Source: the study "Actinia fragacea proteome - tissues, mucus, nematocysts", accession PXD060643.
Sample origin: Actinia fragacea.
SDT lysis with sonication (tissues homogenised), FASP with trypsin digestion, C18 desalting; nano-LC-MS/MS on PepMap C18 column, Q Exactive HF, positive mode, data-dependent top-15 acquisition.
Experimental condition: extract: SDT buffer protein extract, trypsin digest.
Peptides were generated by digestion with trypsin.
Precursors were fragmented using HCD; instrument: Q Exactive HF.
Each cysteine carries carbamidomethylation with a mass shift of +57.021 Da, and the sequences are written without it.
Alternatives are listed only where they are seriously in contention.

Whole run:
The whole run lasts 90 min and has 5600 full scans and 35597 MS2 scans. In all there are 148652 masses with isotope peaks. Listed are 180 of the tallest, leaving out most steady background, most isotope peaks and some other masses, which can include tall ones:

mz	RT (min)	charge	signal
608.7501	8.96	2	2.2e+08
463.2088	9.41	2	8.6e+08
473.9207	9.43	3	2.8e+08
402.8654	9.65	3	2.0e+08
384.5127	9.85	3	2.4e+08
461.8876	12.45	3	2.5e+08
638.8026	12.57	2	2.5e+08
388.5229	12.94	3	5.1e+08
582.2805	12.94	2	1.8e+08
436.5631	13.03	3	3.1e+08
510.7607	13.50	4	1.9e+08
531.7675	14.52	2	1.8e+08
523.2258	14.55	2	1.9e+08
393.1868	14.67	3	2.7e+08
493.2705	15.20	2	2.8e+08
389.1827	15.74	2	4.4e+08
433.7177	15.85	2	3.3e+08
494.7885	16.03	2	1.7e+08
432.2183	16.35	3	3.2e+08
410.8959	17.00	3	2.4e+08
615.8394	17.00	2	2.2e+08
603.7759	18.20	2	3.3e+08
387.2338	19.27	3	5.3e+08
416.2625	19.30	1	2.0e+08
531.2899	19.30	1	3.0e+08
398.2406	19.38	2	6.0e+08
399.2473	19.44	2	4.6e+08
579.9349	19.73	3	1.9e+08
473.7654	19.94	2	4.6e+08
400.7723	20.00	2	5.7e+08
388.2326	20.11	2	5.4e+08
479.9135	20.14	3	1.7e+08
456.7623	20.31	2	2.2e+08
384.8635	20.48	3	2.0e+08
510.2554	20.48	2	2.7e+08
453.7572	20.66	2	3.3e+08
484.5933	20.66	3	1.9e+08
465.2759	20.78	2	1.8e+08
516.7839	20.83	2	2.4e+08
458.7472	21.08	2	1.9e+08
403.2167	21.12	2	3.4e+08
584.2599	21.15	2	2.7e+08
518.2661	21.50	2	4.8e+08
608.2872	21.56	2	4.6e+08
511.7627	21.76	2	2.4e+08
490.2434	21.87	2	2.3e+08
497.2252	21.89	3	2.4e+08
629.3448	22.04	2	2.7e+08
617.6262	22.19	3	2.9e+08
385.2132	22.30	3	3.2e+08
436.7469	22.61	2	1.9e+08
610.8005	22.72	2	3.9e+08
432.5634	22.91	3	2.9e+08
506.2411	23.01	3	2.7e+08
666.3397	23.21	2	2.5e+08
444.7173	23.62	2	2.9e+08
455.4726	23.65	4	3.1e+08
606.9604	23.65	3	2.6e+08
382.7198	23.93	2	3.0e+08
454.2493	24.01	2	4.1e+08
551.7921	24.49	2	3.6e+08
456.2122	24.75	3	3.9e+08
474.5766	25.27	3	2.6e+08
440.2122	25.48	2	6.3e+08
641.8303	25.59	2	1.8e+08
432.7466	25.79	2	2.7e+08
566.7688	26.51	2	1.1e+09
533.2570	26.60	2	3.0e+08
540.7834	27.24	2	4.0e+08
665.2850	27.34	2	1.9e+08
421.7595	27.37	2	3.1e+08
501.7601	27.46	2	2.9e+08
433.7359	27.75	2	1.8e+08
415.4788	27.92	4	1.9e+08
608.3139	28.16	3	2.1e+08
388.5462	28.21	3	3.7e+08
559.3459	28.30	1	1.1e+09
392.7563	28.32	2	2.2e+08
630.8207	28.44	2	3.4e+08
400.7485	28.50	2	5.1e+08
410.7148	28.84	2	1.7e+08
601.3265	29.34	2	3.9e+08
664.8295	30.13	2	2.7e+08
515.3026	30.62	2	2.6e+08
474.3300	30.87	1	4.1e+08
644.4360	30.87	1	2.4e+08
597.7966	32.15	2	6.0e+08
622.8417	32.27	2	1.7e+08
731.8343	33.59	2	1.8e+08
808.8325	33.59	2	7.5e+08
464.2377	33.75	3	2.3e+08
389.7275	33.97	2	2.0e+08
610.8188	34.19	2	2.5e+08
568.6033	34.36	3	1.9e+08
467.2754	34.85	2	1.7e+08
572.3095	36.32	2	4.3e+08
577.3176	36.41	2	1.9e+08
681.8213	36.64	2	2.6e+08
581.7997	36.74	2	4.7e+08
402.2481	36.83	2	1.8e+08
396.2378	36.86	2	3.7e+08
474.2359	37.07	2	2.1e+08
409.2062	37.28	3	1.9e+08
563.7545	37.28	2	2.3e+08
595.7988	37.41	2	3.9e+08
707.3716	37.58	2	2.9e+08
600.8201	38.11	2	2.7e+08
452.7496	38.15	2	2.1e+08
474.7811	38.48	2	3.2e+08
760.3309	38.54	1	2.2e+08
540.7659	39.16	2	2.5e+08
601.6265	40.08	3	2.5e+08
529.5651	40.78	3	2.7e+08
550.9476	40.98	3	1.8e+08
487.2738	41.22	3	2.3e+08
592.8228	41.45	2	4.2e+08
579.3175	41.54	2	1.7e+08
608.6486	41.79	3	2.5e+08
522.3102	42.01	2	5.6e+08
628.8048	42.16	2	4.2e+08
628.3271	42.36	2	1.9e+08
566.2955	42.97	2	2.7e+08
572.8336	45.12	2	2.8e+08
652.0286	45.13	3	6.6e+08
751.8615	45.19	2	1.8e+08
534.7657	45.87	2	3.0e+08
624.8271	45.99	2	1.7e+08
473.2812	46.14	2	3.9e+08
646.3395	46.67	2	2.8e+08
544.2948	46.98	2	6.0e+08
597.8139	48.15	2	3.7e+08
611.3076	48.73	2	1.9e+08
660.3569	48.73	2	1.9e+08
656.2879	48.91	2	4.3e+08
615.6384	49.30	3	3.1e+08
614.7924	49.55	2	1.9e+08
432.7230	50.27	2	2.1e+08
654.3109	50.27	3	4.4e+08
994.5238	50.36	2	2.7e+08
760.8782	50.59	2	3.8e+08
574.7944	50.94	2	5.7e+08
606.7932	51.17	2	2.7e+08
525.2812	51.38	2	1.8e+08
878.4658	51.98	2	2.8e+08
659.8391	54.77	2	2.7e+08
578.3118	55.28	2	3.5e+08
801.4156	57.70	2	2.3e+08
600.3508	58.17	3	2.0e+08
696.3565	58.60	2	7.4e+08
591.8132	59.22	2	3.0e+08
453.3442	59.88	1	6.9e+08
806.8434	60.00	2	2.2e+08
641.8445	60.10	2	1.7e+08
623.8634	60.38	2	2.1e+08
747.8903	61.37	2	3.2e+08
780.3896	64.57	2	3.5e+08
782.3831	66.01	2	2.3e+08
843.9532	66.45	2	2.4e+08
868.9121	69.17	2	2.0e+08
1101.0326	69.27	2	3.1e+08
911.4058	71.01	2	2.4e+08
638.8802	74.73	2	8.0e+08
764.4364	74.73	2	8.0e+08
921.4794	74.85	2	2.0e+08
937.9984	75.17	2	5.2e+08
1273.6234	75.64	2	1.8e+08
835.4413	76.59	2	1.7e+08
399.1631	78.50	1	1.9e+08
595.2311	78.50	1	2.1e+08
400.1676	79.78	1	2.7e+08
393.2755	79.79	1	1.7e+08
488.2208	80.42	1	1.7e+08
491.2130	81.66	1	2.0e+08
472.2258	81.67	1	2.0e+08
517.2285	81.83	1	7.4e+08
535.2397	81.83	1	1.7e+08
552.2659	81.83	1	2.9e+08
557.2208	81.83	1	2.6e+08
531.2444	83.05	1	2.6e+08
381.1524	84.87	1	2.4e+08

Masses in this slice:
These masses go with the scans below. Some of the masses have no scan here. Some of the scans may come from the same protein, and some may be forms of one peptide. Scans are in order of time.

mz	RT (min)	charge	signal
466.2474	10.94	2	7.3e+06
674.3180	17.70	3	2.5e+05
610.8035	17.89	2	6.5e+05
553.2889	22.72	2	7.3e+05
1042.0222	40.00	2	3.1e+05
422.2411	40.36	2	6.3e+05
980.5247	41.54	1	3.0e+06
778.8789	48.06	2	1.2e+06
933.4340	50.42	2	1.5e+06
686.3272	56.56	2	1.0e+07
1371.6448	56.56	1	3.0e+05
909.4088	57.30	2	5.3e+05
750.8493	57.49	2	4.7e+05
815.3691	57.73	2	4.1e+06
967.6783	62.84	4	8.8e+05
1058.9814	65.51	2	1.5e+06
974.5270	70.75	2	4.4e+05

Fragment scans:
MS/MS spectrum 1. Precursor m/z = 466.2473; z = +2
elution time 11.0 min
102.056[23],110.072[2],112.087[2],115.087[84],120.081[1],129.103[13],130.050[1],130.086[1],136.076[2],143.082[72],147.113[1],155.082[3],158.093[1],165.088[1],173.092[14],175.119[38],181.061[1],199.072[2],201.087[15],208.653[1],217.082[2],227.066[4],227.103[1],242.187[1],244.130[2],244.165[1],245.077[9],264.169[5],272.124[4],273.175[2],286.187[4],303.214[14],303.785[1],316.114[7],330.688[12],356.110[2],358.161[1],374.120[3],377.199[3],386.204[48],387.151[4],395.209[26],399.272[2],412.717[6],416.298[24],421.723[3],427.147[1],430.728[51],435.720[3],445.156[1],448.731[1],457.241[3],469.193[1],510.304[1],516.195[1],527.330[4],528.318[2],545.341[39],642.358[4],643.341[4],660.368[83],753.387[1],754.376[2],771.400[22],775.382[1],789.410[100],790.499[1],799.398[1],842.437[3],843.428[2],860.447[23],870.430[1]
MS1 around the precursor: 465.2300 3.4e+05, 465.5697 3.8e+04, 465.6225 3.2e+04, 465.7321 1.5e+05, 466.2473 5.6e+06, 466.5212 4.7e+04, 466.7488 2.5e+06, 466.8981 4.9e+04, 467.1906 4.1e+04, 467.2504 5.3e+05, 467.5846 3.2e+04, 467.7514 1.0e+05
Rank 1: AEDAELRK - 98%
From: Uncharacterized protein LOC116295486 isoform X1 (LOC116295486, A0A6P8I2P1, Actinia tenebrosa)
Assigned peaks: 147.113 y(1), 303.214 y(2), 416.298 y(3), 545.341 y(4), 273.175 y(4)^2+, 860.447 y(7), 430.728 y(7)^2+, 201.087 b(2), 316.114 b(3), 387.151 b(4), 516.195 b(5), 129.103 y(1)-H2O, 130.086 y(1)-NH3, 286.187 y(2)-NH3, 399.272 y(3)-NH3, 527.330 y(4)-H2O, 528.318 y(4)-NH3, 264.169 y(4)-H2O^2+, 842.437 y(7)-H2O, 843.428 y(7)-NH3, 421.723 y(7)-H2O^2+, 173.092 a(2), 457.241 parent-H2O^2+, 445.156 EDAE internal, 102.056 Imm-E, 112.087 Imm-R-NH3

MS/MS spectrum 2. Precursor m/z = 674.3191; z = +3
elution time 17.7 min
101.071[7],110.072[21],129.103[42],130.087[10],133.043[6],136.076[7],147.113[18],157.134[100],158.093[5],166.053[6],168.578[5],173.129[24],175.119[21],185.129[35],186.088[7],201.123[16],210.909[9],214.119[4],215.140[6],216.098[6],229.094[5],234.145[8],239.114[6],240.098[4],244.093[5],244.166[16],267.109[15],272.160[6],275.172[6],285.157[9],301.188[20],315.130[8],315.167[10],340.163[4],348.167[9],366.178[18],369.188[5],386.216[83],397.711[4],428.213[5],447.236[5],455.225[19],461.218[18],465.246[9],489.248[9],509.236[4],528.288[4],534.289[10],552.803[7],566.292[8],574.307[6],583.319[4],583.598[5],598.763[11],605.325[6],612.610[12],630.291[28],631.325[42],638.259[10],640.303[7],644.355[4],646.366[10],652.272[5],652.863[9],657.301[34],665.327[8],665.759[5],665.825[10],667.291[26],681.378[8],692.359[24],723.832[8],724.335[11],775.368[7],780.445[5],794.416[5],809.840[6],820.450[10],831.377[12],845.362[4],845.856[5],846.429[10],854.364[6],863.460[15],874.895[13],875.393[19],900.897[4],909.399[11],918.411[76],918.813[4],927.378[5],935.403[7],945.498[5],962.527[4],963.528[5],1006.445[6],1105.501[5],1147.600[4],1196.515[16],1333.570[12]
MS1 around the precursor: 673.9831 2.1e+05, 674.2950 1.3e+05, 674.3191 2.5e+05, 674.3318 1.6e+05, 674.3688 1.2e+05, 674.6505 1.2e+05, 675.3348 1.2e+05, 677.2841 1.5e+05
Rank 1: AISSSQLHGDDDREAYGAK at M+1 - 99%
From: ADP-ribosylation factor GTPase-activating protein 3-like (LOC116289399, A0A6P8HHS7, Actinia tenebrosa)
Assigned peaks: 147.113 y(1), 275.172 y(3), 794.416 y(7), 397.711 y(7)^2+, 455.225 y(8)^2+, 1196.515 y(11), 598.763 y(11)^2+, 1333.570 y(12), 667.291 y(12)^2+, 723.832 y(13)^2+, 831.377 y(15)^2+, 874.895 y(16)^2+, 583.598 y(16)^3+, 918.411 y(17)^2+, 612.610 y(17)^3+, 185.129 b(2), 272.160 b(3), 129.103 y(1)-H2O, 130.087 y(1)-NH3, 201.123 y(2)-NH3, 909.399 y(17)-H2O^2+, 428.213 b(5)-H2O, 157.134 a(2), 244.166 a(3), 101.071 Imm-Q, 110.072 Imm-H, 136.076 Imm-Y, 724.335 y(13)^2+ isotope, 875.393 y(16)^2+ isotope

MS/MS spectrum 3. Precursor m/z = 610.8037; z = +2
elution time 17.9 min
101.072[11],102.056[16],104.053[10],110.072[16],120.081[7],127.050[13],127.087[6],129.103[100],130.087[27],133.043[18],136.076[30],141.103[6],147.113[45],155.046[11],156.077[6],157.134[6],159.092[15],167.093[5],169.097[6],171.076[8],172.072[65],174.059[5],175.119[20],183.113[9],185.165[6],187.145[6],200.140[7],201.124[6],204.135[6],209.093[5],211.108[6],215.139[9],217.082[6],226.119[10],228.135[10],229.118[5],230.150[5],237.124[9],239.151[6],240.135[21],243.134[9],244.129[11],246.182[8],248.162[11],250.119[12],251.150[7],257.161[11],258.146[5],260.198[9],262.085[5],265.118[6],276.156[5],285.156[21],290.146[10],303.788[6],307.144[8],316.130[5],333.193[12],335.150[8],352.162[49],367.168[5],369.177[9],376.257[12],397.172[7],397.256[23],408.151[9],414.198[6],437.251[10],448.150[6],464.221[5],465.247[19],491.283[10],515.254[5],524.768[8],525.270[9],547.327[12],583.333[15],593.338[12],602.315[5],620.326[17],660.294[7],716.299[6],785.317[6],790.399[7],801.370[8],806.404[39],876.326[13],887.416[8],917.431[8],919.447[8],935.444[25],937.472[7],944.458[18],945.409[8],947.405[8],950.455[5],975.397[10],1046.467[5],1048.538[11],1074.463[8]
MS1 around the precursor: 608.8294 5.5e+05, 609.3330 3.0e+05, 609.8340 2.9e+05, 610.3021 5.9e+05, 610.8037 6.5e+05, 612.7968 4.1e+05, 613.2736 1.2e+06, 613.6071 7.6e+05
Rank 1: GNLEWEDKTK at M+1 - 99%
From: Vacuolar protein-sorting-associated protein 25 (LOC116294673, A0A6P8HZS5, Actinia tenebrosa)
Assigned peaks: 147.113 y(1), 248.162 y(2), 376.257 y(3), 491.283 y(4), 620.326 y(5), 806.404 y(6), 935.444 y(7), 1048.538 y(8), 524.768 y(8)^2+, 172.072 b(2), 285.156 b(3), 414.198 b(4), 129.103 y(1)-H2O, 130.087 y(1)-NH3, 230.150 y(2)-H2O, 602.315 y(5)-H2O, 917.431 y(7)-H2O, 155.046 b(2)-NH3, 397.172 b(4)-NH3, 257.161 a(3), 102.056 Imm-E, 159.092 Imm-W, 525.270 y(8)^2+ isotope

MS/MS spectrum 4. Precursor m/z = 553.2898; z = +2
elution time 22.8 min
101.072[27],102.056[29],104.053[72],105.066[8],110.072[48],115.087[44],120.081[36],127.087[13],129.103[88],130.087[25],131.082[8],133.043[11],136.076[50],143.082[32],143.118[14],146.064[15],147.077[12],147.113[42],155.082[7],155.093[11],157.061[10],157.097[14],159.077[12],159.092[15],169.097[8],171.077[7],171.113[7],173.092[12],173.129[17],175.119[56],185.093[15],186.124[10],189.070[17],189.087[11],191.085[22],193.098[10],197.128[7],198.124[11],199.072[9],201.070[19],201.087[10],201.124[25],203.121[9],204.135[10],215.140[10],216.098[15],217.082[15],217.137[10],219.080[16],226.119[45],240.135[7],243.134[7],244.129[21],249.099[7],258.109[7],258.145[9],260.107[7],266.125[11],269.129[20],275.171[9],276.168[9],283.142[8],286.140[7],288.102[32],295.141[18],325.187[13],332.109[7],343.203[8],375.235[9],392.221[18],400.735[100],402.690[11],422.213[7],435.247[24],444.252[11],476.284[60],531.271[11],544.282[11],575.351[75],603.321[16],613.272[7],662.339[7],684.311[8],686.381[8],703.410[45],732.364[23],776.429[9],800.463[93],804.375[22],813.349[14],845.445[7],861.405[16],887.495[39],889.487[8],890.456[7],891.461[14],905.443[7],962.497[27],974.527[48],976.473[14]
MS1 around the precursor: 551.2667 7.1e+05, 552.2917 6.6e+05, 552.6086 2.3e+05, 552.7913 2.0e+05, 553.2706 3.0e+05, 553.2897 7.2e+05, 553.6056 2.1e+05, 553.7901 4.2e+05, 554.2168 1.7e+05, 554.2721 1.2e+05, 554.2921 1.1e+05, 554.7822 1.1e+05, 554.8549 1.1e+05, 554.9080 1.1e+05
Rank 1: MSSPQVTVTR - 99%
From: Major antigen-like (LOC116302485, A0A6P8ILG1, Actinia tenebrosa)
Assigned peaks: 175.119 y(1), 276.168 y(2), 375.235 y(3), 476.284 y(4), 575.351 y(5), 703.410 y(6), 800.463 y(7), 400.735 y(7)^2+, 887.495 y(8), 444.252 y(8)^2+, 974.527 y(9), 219.080 b(2), 686.381 y(6)-NH3, 343.203 y(6)-H2O^2+, 392.221 y(7)-NH3^2+, 435.247 y(8)-H2O^2+, 201.070 b(2)-H2O, 288.102 b(3)-H2O, 191.085 a(2), 544.282 parent-H2O^2+, 325.187 PQV internal, 101.072 Imm-Q, 104.053 Imm-M

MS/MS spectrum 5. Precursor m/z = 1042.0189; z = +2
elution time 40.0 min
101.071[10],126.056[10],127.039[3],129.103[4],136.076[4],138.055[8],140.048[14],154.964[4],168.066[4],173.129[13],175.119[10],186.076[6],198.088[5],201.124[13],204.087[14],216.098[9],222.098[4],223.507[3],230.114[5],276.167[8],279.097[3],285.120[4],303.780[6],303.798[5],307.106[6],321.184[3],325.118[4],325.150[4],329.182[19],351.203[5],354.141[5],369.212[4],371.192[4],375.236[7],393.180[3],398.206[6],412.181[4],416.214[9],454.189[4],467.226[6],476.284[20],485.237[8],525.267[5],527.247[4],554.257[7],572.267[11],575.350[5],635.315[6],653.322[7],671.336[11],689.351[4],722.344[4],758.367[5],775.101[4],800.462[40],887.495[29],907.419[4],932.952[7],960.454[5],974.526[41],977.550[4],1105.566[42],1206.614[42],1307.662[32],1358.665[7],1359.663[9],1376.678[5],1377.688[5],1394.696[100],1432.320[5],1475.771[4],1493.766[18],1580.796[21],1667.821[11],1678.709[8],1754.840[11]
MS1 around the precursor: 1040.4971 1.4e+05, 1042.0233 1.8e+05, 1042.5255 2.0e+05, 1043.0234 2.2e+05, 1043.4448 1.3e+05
Relative to scan 4, this peptide measures about 977.46 Da heavier. Recurring here: scan 4's y(1), y(2), y(3), y(4), y(5), y(7), y(8) and y(9).
Rank 1: SIQSSSVSTTMSSPQVTVTR - 99%
From: Major antigen-like (LOC116302485, A0A6P8ILG1, Actinia tenebrosa)
Assigned peaks: 175.119 y(1), 276.167 y(2), 375.236 y(3), 476.284 y(4), 575.350 y(5), 800.462 y(7), 887.495 y(8), 974.526 y(9), 1105.566 y(10), 1206.614 y(11), 1307.662 y(12), 1394.696 y(13), 1493.766 y(14), 1580.796 y(15), 1667.821 y(16), 201.124 b(2), 329.182 b(3), 416.214 b(4), 689.351 b(7), 1376.678 y(13)-H2O, 932.952 y(18)-H2O^2+, 398.206 b(4)-H2O, 485.237 b(5)-H2O, 572.267 b(6)-H2O, 671.336 b(7)-H2O, 758.367 b(8)-H2O, 173.129 a(2), 198.088 QS-H2O internal, 216.098 QS internal, 101.071 Imm-Q, 1377.688 y(13)-H2O isotope

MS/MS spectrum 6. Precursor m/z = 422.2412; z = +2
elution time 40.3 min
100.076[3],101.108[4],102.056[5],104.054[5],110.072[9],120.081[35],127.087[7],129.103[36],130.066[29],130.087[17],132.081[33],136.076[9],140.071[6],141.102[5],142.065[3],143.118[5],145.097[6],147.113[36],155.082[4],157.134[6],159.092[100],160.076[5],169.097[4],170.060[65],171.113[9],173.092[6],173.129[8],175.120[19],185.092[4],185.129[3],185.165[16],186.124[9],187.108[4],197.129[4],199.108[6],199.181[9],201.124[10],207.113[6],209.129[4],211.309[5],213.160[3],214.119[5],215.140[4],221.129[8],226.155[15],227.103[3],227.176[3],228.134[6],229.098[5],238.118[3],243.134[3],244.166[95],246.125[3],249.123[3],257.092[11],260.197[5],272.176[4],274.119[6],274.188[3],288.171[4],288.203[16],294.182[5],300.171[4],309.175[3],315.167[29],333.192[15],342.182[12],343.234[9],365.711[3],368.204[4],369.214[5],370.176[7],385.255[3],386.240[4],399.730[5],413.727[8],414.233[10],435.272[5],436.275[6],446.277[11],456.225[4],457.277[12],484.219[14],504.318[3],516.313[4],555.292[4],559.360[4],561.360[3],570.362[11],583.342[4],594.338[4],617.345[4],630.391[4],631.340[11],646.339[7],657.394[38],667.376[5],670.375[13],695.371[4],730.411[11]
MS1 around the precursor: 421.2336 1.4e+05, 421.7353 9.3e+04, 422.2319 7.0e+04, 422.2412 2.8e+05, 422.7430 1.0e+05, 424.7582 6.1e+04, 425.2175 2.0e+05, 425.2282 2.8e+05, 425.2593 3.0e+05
Rank 1: WSINVPK - 99%
From: Uncharacterized protein LOC116286537 (LOC116286537, A0A6P8GXE9, Actinia tenebrosa)
Assigned peaks: 147.113 y(1), 244.166 y(2), 343.234 y(3), 457.277 y(4), 570.362 y(5), 657.394 y(6), 274.119 b(2), 129.103 y(1)-H2O, 130.087 y(1)-NH3, 226.155 y(2)-H2O, 484.219 b(4)-NH3, 246.125 a(2), 413.727 parent-NH3^2+, 315.167 SIN internal, 414.233 SINV internal, 101.108 Imm-K, 159.092 Imm-W

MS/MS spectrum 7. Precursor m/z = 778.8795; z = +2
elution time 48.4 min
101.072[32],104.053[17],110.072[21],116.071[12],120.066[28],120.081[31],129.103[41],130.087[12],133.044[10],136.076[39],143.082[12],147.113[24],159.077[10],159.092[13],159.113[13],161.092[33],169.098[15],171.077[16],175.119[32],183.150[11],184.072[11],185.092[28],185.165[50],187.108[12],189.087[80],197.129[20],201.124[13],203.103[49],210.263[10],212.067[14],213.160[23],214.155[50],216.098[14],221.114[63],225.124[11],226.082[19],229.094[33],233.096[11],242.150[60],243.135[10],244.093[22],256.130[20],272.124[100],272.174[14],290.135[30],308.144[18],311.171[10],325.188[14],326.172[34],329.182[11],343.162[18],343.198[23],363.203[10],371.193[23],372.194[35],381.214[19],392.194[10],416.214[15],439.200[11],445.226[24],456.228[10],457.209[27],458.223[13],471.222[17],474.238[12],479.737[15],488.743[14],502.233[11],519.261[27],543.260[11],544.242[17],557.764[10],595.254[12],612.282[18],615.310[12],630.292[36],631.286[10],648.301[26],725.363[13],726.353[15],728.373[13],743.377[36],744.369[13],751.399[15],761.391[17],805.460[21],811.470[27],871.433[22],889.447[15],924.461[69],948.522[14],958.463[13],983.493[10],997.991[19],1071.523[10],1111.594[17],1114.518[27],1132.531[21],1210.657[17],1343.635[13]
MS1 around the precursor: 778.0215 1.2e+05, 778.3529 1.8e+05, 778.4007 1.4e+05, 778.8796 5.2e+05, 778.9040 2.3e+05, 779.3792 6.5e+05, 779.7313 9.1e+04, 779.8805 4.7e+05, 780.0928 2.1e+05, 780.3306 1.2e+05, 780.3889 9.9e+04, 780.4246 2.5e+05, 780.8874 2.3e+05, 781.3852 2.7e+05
Rank 1: QLTMSSIQSSSVSTT - 99%
From: Major antigen-like (LOC116302485, A0A6P8ILG1, Actinia tenebrosa)
Assigned peaks: 120.066 y(1), 221.114 y(2), 308.144 y(3), 242.150 b(2), 343.198 b(3), 474.238 b(4), 648.301 b(6), 761.391 b(7), 889.447 b(8), 203.103 y(2)-H2O, 290.135 y(3)-H2O, 225.124 b(2)-NH3, 325.188 b(3)-H2O, 326.172 b(3)-NH3, 456.228 b(4)-H2O, 457.209 b(4)-NH3, 543.260 b(5)-H2O, 544.242 b(5)-NH3, 630.292 b(6)-H2O, 743.377 b(7)-H2O, 744.369 b(7)-NH3, 871.433 b(8)-H2O, 958.463 b(9)-H2O, 1132.531 b(11)-H2O, 101.072 a(1), 214.155 a(2), 311.171 SIQ-H2O internal, 329.182 SIQ internal, 416.214 SSIQ internal, 104.053 Imm-M

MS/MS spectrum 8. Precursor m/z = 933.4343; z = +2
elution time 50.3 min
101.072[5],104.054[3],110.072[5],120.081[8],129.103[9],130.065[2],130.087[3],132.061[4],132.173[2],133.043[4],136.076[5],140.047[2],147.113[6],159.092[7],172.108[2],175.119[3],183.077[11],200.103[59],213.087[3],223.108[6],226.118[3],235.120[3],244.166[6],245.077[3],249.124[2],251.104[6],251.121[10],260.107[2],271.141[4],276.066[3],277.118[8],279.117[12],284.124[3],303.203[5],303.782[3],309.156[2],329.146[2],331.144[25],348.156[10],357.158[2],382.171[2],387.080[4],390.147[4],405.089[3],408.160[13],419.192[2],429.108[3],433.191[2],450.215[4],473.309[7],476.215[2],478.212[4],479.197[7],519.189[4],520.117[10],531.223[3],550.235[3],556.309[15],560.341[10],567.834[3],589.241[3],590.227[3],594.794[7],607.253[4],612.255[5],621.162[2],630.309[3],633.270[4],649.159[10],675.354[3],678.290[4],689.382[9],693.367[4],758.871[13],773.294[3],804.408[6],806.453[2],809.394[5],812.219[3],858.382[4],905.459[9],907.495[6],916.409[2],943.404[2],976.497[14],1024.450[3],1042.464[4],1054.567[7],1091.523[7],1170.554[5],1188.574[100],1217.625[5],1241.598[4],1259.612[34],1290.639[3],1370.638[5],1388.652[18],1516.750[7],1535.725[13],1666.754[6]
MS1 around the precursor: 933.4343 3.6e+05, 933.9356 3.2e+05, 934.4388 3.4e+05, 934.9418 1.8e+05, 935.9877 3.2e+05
Rank 1: AQMFEAPDATDESGLGVK - 99%
From: Vacuolar protein-sorting-associated protein 25 (LOC116294673, A0A6P8HZS5, Actinia tenebrosa)
Assigned peaks: 147.113 y(1), 303.203 y(3), 473.309 y(5), 560.341 y(6), 689.382 y(7), 804.408 y(8), 905.459 y(9), 976.497 y(10), 1091.523 y(11), 1188.574 y(12), 594.794 y(12)^2+, 1259.612 y(13), 630.309 y(13)^2+, 1388.652 y(14), 1535.725 y(15), 1666.754 y(16), 200.103 b(2), 331.144 b(3), 478.212 b(4), 607.253 b(5), 678.290 b(6), 129.103 y(1)-H2O, 130.087 y(1)-NH3, 1170.554 y(12)-H2O, 1241.598 y(13)-H2O, 1370.638 y(14)-H2O, 183.077 b(2)-NH3, 589.241 b(5)-H2O, 590.227 b(5)-NH3, 943.404 b(9)-H2O, 172.108 a(2), 450.215 a(4), 213.087 PD internal, 245.077 DE internal, 249.124 FE-CO internal, 251.121 MF-CO internal, 260.107 QM internal, 277.118 FE internal, 279.117 MF internal, 284.124 APD internal, 348.156 FEA internal, 390.147 MFE-H2O internal, 408.160 MFE internal, 479.197 MFEA internal, 101.072 Imm-Q, 104.054 Imm-M, 120.081 Imm-F

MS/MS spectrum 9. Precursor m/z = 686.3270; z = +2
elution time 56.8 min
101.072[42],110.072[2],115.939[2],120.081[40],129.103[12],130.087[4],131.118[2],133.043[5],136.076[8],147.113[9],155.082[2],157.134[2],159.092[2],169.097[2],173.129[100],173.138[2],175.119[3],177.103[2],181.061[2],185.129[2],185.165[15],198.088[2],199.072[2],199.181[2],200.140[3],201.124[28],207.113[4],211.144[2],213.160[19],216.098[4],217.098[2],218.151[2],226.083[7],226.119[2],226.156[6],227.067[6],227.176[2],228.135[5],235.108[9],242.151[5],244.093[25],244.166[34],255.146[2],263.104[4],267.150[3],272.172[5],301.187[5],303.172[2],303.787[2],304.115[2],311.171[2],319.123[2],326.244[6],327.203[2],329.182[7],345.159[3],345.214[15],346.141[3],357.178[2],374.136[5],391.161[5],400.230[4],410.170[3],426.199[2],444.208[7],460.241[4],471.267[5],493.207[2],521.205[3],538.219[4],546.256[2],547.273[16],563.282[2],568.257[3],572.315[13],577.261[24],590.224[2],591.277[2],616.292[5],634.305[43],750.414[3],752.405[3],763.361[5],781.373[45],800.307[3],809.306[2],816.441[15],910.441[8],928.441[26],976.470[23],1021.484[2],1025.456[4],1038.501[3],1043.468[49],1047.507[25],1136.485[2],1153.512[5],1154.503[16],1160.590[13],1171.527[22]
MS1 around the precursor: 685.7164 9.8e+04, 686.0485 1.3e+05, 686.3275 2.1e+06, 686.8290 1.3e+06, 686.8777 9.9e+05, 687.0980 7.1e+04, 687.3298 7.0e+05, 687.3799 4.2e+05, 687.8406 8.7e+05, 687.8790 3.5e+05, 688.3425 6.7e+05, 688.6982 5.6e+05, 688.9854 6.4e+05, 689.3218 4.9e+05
Rank 1: SLQDFFSSDTPK - 99%
From: Major antigen-like (LOC116302485, A0A6P8ILG1, Actinia tenebrosa)
Assigned peaks: 147.113 y(1), 244.166 y(2), 345.214 y(3), 460.241 y(4), 547.273 y(5), 634.305 y(6), 781.373 y(7), 928.441 y(8), 1043.468 y(9), 1171.527 y(10), 201.124 b(2), 329.182 b(3), 444.208 b(4), 591.277 b(5), 129.103 y(1)-H2O, 130.087 y(1)-NH3, 226.156 y(2)-H2O, 327.203 y(3)-H2O, 616.292 y(6)-H2O, 763.361 y(7)-H2O, 1025.456 y(9)-H2O, 1153.512 y(10)-H2O, 1154.503 y(10)-NH3, 577.261 y(10)-H2O^2+, 311.171 b(3)-H2O, 426.199 b(4)-H2O, 173.129 a(2), 301.187 a(3), 563.282 a(5), 207.113 FS-CO internal, 216.098 QD-CO internal, 217.098 FS-H2O internal, 235.108 FS internal, 242.151 LQ internal, 244.093 QD internal, 263.104 DF internal, 304.115 SDT internal, 357.178 LQD internal, 391.161 QDF internal, 410.170 DFF internal, 101.072 Imm-Q, 120.081 Imm-F

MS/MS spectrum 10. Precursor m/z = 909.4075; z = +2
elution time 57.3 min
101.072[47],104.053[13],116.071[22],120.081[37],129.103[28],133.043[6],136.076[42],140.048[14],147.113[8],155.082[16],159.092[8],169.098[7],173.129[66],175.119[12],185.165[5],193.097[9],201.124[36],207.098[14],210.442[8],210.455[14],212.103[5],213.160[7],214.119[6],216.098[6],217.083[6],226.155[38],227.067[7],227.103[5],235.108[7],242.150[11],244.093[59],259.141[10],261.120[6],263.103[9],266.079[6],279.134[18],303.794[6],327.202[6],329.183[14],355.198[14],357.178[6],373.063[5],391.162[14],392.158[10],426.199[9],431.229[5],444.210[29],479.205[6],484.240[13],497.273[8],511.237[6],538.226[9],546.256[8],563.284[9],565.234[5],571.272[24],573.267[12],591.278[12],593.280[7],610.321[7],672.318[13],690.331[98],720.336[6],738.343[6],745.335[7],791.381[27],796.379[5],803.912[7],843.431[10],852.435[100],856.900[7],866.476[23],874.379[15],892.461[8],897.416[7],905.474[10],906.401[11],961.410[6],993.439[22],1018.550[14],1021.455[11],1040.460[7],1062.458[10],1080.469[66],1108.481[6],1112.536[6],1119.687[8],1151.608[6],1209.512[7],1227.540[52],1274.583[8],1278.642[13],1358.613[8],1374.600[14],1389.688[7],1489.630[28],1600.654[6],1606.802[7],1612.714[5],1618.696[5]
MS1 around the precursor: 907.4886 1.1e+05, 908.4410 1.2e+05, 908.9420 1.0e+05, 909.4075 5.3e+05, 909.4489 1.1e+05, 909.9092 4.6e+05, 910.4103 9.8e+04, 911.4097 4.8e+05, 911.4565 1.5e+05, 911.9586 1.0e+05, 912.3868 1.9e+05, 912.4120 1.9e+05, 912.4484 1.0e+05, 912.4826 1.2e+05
Against scan 9, this peptide measures about 446.16 Da heavier. Shared peaks include scan 9's b(2), b(3), b(4) and b(5). Shifted by that mass: that scan's y(1) to 593.280 (y(5) here), y(2) to 690.331 (y(6) here), y(3) to 791.381 (y(7) here), y(4) to 906.401 (y(8) here), y(5) to 993.439 (y(9) here).
Rank 1: SLQDFFSSDTPKEEST - 99%
From: Major antigen-like (LOC116302485, A0A6P8ILG1, Actinia tenebrosa)
Assigned peaks: 207.098 y(2), 593.280 y(5), 690.331 y(6), 791.381 y(7), 906.401 y(8), 993.439 y(9), 1080.469 y(10), 1227.540 y(11), 1374.600 y(12), 1489.630 y(13), 201.124 b(2), 329.183 b(3), 444.210 b(4), 591.278 b(5), 738.343 b(6), 672.318 y(6)-H2O, 1062.458 y(10)-H2O, 1600.654 y(14)-NH3, 426.199 b(4)-H2O, 573.267 b(5)-H2O, 720.336 b(6)-H2O, 173.129 a(2), 563.284 a(5), 327.202 TPK internal, 355.198 PKE internal, 357.178 LQD internal, 391.162 QDF internal, 484.240 PKEE internal, 571.272 PKEES internal, 101.072 Imm-Q, 120.081 Imm-F

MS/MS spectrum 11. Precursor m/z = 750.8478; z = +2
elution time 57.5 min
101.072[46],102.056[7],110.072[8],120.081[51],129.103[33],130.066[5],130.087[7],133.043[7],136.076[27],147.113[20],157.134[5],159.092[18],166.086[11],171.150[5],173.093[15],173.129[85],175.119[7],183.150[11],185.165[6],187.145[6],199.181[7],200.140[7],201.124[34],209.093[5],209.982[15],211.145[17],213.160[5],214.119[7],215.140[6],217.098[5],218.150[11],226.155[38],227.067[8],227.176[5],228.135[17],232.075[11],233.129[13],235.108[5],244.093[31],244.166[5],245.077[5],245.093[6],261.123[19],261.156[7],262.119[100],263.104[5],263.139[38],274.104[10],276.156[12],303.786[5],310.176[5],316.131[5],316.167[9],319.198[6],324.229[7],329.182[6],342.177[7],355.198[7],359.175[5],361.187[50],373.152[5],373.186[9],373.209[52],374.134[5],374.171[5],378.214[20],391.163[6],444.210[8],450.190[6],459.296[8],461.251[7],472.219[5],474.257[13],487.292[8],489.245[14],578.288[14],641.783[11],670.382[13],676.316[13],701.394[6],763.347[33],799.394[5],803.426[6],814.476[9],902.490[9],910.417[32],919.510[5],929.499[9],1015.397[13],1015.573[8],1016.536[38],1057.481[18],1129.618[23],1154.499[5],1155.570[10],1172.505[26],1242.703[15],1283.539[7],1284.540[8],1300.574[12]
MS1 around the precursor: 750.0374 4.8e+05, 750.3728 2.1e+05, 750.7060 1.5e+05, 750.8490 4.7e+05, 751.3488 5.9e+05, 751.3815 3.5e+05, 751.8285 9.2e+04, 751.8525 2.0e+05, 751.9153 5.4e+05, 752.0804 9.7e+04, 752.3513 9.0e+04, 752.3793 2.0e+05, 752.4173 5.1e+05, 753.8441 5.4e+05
Relative to scan 9, this peptide measures about 129.04 Da heavier. The peaks in common include scan 9's b(2), b(3) and b(4). Moved by the same mass: that scan's y(1) to 276.156 (y(2) here), y(2) to 373.209 (y(3) here), y(3) to 474.257 (y(4) here), y(5) to 676.316 (y(6) here), y(6) to 763.347 (y(7) here).
Rank 1: SLQDFFSSDTPKE - 99%
From: Major antigen-like (LOC116302485, A0A6P8ILG1, Actinia tenebrosa)
Assigned peaks: 276.156 y(2), 373.209 y(3), 474.257 y(4), 676.316 y(6), 763.347 y(7), 910.417 y(8), 1057.481 y(9), 1172.505 y(10), 1300.574 y(11), 201.124 b(2), 329.182 b(3), 444.210 b(4), 355.198 y(3)-H2O, 1154.499 y(10)-H2O, 1283.539 y(11)-NH3, 641.783 y(11)-H2O^2+, 173.129 a(2), 391.163 QDF internal, 101.072 Imm-Q, 102.056 Imm-E, 120.081 Imm-F, 1284.540 y(11)-NH3 isotope

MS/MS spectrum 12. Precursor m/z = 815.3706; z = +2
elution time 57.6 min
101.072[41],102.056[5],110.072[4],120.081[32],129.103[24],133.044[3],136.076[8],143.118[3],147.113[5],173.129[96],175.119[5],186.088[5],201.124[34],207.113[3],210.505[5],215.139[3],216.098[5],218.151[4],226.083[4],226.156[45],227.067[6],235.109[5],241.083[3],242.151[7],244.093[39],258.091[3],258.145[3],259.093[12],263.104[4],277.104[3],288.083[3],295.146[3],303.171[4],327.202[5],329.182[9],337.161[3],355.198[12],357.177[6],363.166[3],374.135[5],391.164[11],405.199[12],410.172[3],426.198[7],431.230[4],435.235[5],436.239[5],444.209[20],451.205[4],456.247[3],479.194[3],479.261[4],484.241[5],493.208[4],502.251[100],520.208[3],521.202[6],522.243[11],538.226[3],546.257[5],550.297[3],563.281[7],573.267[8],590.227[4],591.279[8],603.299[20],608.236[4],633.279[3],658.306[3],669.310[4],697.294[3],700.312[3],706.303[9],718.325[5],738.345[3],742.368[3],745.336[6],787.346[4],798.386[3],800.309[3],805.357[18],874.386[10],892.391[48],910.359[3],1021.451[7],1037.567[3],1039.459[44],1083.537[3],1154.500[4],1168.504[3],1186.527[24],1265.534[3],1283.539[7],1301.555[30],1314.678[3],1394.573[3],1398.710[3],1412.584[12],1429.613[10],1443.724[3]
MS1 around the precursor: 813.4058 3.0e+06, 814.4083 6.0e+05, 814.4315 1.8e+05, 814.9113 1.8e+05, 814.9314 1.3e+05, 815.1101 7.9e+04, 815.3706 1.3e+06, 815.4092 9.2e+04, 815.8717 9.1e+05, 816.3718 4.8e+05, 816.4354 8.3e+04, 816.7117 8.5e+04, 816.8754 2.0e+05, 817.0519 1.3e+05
Against scan 11, the neutral mass is about 129.05 Da heavier. Recurring here: that scan's b(2), b(3) and b(4). Shifted by that mass: that scan's y(2) to 405.199 (y(3) here), y(3) to 502.251 (y(4) here), y(4) to 603.299 (y(5) here), y(6) to 805.357 (y(7) here), y(7) to 892.391 (y(8) here).
Rank 1: SLQDFFSSDTPKEE - 99%
From: Major antigen-like (LOC116302485, A0A6P8ILG1, Actinia tenebrosa)
Assigned peaks: 277.104 y(2), 405.199 y(3), 502.251 y(4), 603.299 y(5), 718.325 y(6), 805.357 y(7), 892.391 y(8), 1039.459 y(9), 1186.527 y(10), 1301.555 y(11), 1429.613 y(12), 201.124 b(2), 329.182 b(3), 444.209 b(4), 591.279 b(5), 738.345 b(6), 259.093 y(2)-H2O, 484.241 y(4)-H2O, 700.312 y(6)-H2O, 787.346 y(7)-H2O, 874.386 y(8)-H2O, 1021.451 y(9)-H2O, 1283.539 y(11)-H2O, 1412.584 y(12)-NH3, 706.303 y(12)-H2O^2+, 426.198 b(4)-H2O, 573.267 b(5)-H2O, 173.129 a(2), 563.281 a(5), 207.113 FS-CO internal, 216.098 QD-CO internal, 226.156 PK internal, 235.109 FS internal, 242.151 LQ internal, 244.093 QD internal, 258.145 KE internal, 263.104 DF internal, 295.146 FF internal, 327.202 TPK internal, 355.198 PKE internal, 357.177 LQD internal, 391.164 QDF internal, 410.172 DFF internal, 456.247 TPKE internal, 538.226 QDFF internal, 101.072 Imm-Q, 102.056 Imm-E, 120.081 Imm-F

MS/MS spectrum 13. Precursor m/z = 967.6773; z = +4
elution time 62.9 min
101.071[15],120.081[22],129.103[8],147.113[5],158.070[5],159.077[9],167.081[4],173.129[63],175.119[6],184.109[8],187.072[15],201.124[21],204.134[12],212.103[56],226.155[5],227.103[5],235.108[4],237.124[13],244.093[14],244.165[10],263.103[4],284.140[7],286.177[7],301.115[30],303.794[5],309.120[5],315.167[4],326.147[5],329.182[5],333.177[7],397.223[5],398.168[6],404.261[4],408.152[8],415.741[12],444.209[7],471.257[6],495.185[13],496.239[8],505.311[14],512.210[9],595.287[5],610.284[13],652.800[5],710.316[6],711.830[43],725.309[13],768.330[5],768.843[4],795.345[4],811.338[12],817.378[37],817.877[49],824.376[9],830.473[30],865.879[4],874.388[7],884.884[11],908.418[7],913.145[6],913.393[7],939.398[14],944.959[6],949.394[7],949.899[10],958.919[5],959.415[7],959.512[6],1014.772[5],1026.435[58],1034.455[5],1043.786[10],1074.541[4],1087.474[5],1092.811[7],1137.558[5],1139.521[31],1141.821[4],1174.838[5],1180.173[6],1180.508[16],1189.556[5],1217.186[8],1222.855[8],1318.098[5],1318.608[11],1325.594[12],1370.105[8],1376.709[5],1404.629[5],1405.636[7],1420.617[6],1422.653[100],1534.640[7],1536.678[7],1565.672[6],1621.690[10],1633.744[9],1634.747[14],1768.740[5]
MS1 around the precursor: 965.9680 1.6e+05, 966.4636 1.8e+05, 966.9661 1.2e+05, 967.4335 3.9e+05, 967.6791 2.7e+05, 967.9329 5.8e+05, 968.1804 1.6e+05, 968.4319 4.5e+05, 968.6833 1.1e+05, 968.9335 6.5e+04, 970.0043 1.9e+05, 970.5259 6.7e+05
Rank 1: SLQDFFSSDTPKEESTGLEFSDDDDDEPEVTTKR at M+1 - 98%
From: Major antigen-like (LOC116302485, A0A6P8ILG1, Actinia tenebrosa)
Assigned peaks: 175.119 y(1), 404.261 y(3), 505.311 y(4), 830.473 y(7), 415.741 y(7)^2+, 959.512 y(8), 1074.541 y(9), 1189.556 y(10), 595.287 y(10)^2+, 652.800 y(11)^2+, 710.316 y(12)^2+, 1534.640 y(13), 1621.690 y(14), 811.338 y(14)^2+, 1768.740 y(15), 884.884 y(15)^2+, 949.394 y(16)^2+, 1034.455 y(18)^2+, 1370.105 y(24)^2+, 1420.617 y(25)^2+, 1014.772 y(27)^3+, 1043.786 y(28)^3+, 1092.811 y(29)^3+, 1141.821 y(30)^3+, 1180.173 y(31)^3+, 1222.855 y(32)^3+, 201.124 b(2), 329.182 b(3), 444.209 b(4), 471.257 y(8)-H2O^2+, 173.129 a(2), 101.071 Imm-Q, 120.081 Imm-F, 949.899 y(16)^2+ isotope, 1180.508 y(31)^3+ isotope

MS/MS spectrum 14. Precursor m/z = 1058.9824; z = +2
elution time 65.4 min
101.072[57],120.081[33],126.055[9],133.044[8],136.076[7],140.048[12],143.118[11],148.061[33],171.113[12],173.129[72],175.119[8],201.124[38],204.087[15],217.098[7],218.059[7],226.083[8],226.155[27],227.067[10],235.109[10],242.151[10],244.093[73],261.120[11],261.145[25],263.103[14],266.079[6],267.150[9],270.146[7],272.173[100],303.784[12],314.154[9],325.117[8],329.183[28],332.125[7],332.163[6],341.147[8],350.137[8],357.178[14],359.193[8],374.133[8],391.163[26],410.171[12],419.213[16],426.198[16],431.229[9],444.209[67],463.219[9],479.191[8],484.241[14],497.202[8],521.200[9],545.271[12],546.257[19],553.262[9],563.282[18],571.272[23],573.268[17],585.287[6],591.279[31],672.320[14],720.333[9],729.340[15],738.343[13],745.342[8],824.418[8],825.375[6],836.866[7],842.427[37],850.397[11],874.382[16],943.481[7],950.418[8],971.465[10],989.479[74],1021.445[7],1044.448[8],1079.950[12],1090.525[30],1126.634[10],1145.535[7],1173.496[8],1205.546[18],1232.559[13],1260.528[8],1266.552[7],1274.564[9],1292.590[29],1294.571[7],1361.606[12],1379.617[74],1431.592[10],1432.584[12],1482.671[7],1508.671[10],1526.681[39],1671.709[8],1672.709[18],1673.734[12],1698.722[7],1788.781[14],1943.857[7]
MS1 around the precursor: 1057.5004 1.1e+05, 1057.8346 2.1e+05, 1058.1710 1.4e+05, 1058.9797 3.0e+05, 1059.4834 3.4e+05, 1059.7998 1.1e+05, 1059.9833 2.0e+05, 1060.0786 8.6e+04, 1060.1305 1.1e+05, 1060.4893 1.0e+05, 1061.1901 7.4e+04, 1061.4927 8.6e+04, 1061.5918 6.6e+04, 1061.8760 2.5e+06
Against scan 10, this peptide measures about 299.15 Da heavier. The peaks in common include scan 10's b(2), b(3), b(4), b(5) and b(6). Moved by the same mass: scan 10's y(6) to 989.479 (y(9) here), y(7) to 1090.525 (y(10) here), y(8) to 1205.546 (y(11) here), y(9) to 1292.590 (y(12) here), y(10) to 1379.617 (y(13) here).
Rank 1: SLQDFFSSDTPKEESTGLE - 99%
From: Major antigen-like (LOC116302485, A0A6P8ILG1, Actinia tenebrosa)
Assigned peaks: 148.061 y(1), 261.145 y(2), 419.213 y(4), 989.479 y(9), 1090.525 y(10), 1205.546 y(11), 1292.590 y(12), 1379.617 y(13), 1526.681 y(14), 1673.734 y(15), 1788.781 y(16), 201.124 b(2), 329.183 b(3), 444.209 b(4), 591.279 b(5), 738.343 b(6), 825.375 b(7), 1482.671 b(13), 1698.722 b(15), 971.465 y(9)-H2O, 1274.564 y(12)-H2O, 1361.606 y(13)-H2O, 1508.671 y(14)-H2O, 950.418 y(17)-NH3^2+, 426.198 b(4)-H2O, 573.268 b(5)-H2O, 720.333 b(6)-H2O, 173.129 a(2), 563.282 a(5), 143.118 GL-CO internal, 171.113 GL internal, 217.098 FS-H2O internal, 226.155 PK internal, 235.109 FS internal, 242.151 LQ internal, 244.093 QD internal, 263.103 DF internal, 357.178 LQD internal, 359.193 STGL internal, 391.163 QDF internal, 410.171 DFF internal, 484.241 PKEE internal, 497.202 DFFS internal, 571.272 PKEES internal, 672.320 PKEEST internal, 101.072 Imm-Q, 120.081 Imm-F

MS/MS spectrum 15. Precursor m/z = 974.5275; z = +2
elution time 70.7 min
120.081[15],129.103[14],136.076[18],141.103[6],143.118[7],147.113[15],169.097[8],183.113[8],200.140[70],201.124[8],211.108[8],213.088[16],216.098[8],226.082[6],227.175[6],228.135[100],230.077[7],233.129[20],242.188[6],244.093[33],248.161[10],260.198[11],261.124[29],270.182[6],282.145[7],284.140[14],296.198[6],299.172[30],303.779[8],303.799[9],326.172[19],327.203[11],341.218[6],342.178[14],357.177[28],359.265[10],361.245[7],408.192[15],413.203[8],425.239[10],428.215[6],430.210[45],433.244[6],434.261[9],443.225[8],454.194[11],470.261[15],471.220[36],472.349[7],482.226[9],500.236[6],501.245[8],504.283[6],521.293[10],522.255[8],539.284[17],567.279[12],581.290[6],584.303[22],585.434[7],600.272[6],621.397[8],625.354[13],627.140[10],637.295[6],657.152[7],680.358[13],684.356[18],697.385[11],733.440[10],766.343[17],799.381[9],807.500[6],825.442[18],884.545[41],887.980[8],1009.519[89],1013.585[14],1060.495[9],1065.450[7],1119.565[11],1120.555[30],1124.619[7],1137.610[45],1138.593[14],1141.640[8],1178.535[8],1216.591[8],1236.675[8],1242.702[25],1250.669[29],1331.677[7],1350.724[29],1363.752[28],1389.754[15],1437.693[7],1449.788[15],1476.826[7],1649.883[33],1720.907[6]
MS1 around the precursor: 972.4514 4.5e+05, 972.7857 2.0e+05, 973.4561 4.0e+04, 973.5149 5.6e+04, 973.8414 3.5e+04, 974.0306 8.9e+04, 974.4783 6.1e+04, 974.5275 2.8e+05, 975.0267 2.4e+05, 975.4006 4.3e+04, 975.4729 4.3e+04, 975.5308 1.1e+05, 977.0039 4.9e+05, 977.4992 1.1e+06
Rank 1: unassigned

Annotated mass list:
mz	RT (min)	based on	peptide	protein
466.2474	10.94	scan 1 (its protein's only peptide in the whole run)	AEDAELRK	Uncharacterized protein LOC116295486 isoform X1 (A0A6P8I2P1) (rests on one peptide)
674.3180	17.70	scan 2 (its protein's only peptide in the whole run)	AISSSQLHGDDDREAYGAK at M+1	ADP-ribosylation factor GTPase-activating protein 3-like (A0A6P8HHS7) (rests on one peptide)
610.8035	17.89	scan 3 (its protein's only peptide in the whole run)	GNLEWEDKTK at M+1	Vacuolar protein-sorting-associated protein 25 (A0A6P8HZS5) (rests on one peptide)
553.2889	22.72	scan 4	MSSPQVTVTR	Major antigen-like (A0A6P8ILG1)
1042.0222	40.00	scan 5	SIQSSSVSTTMSSPQVTVTR	Major antigen-like (A0A6P8ILG1)
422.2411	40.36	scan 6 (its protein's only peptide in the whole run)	WSINVPK	Uncharacterized protein LOC116286537 (A0A6P8GXE9) (rests on one peptide)
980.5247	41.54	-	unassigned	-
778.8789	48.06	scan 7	QLTMSSIQSSSVSTT	Major antigen-like (A0A6P8ILG1)
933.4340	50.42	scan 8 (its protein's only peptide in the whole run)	AQMFEAPDATDESGLGVK	Vacuolar protein-sorting-associated protein 25 (A0A6P8HZS5) (rests on one peptide)
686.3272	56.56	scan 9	SLQDFFSSDTPK	Major antigen-like (A0A6P8ILG1)
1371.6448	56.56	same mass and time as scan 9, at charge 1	SLQDFFSSDTPK	Major antigen-like (A0A6P8ILG1)
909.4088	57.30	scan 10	SLQDFFSSDTPKEEST	Major antigen-like (A0A6P8ILG1)
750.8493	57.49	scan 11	SLQDFFSSDTPKE	Major antigen-like (A0A6P8ILG1)
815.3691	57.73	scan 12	SLQDFFSSDTPKEE	Major antigen-like (A0A6P8ILG1)
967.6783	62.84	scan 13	SLQDFFSSDTPKEESTGLEFSDDDDDEPEVTTKR at M+1	Major antigen-like (A0A6P8ILG1)
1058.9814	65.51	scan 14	SLQDFFSSDTPKEESTGLE	Major antigen-like (A0A6P8ILG1)
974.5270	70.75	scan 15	unassigned	-

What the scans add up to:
- Scans 3 and 8: 2 peptides of Vacuolar protein-sorting-associated protein 25 (LOC116294673, A0A6P8HZS5, Actinia tenebrosa). These scans cover residues 85-94 and 162-179 of its 182 residues.
- Scans 4, 5, 7, 9, 10, 11, 12, 13 and 14: 9 peptides of Major antigen-like (LOC116302485, A0A6P8ILG1, Actinia tenebrosa). These scans cover residues 2726-2750 and 2791-2824 of its 2835 residues.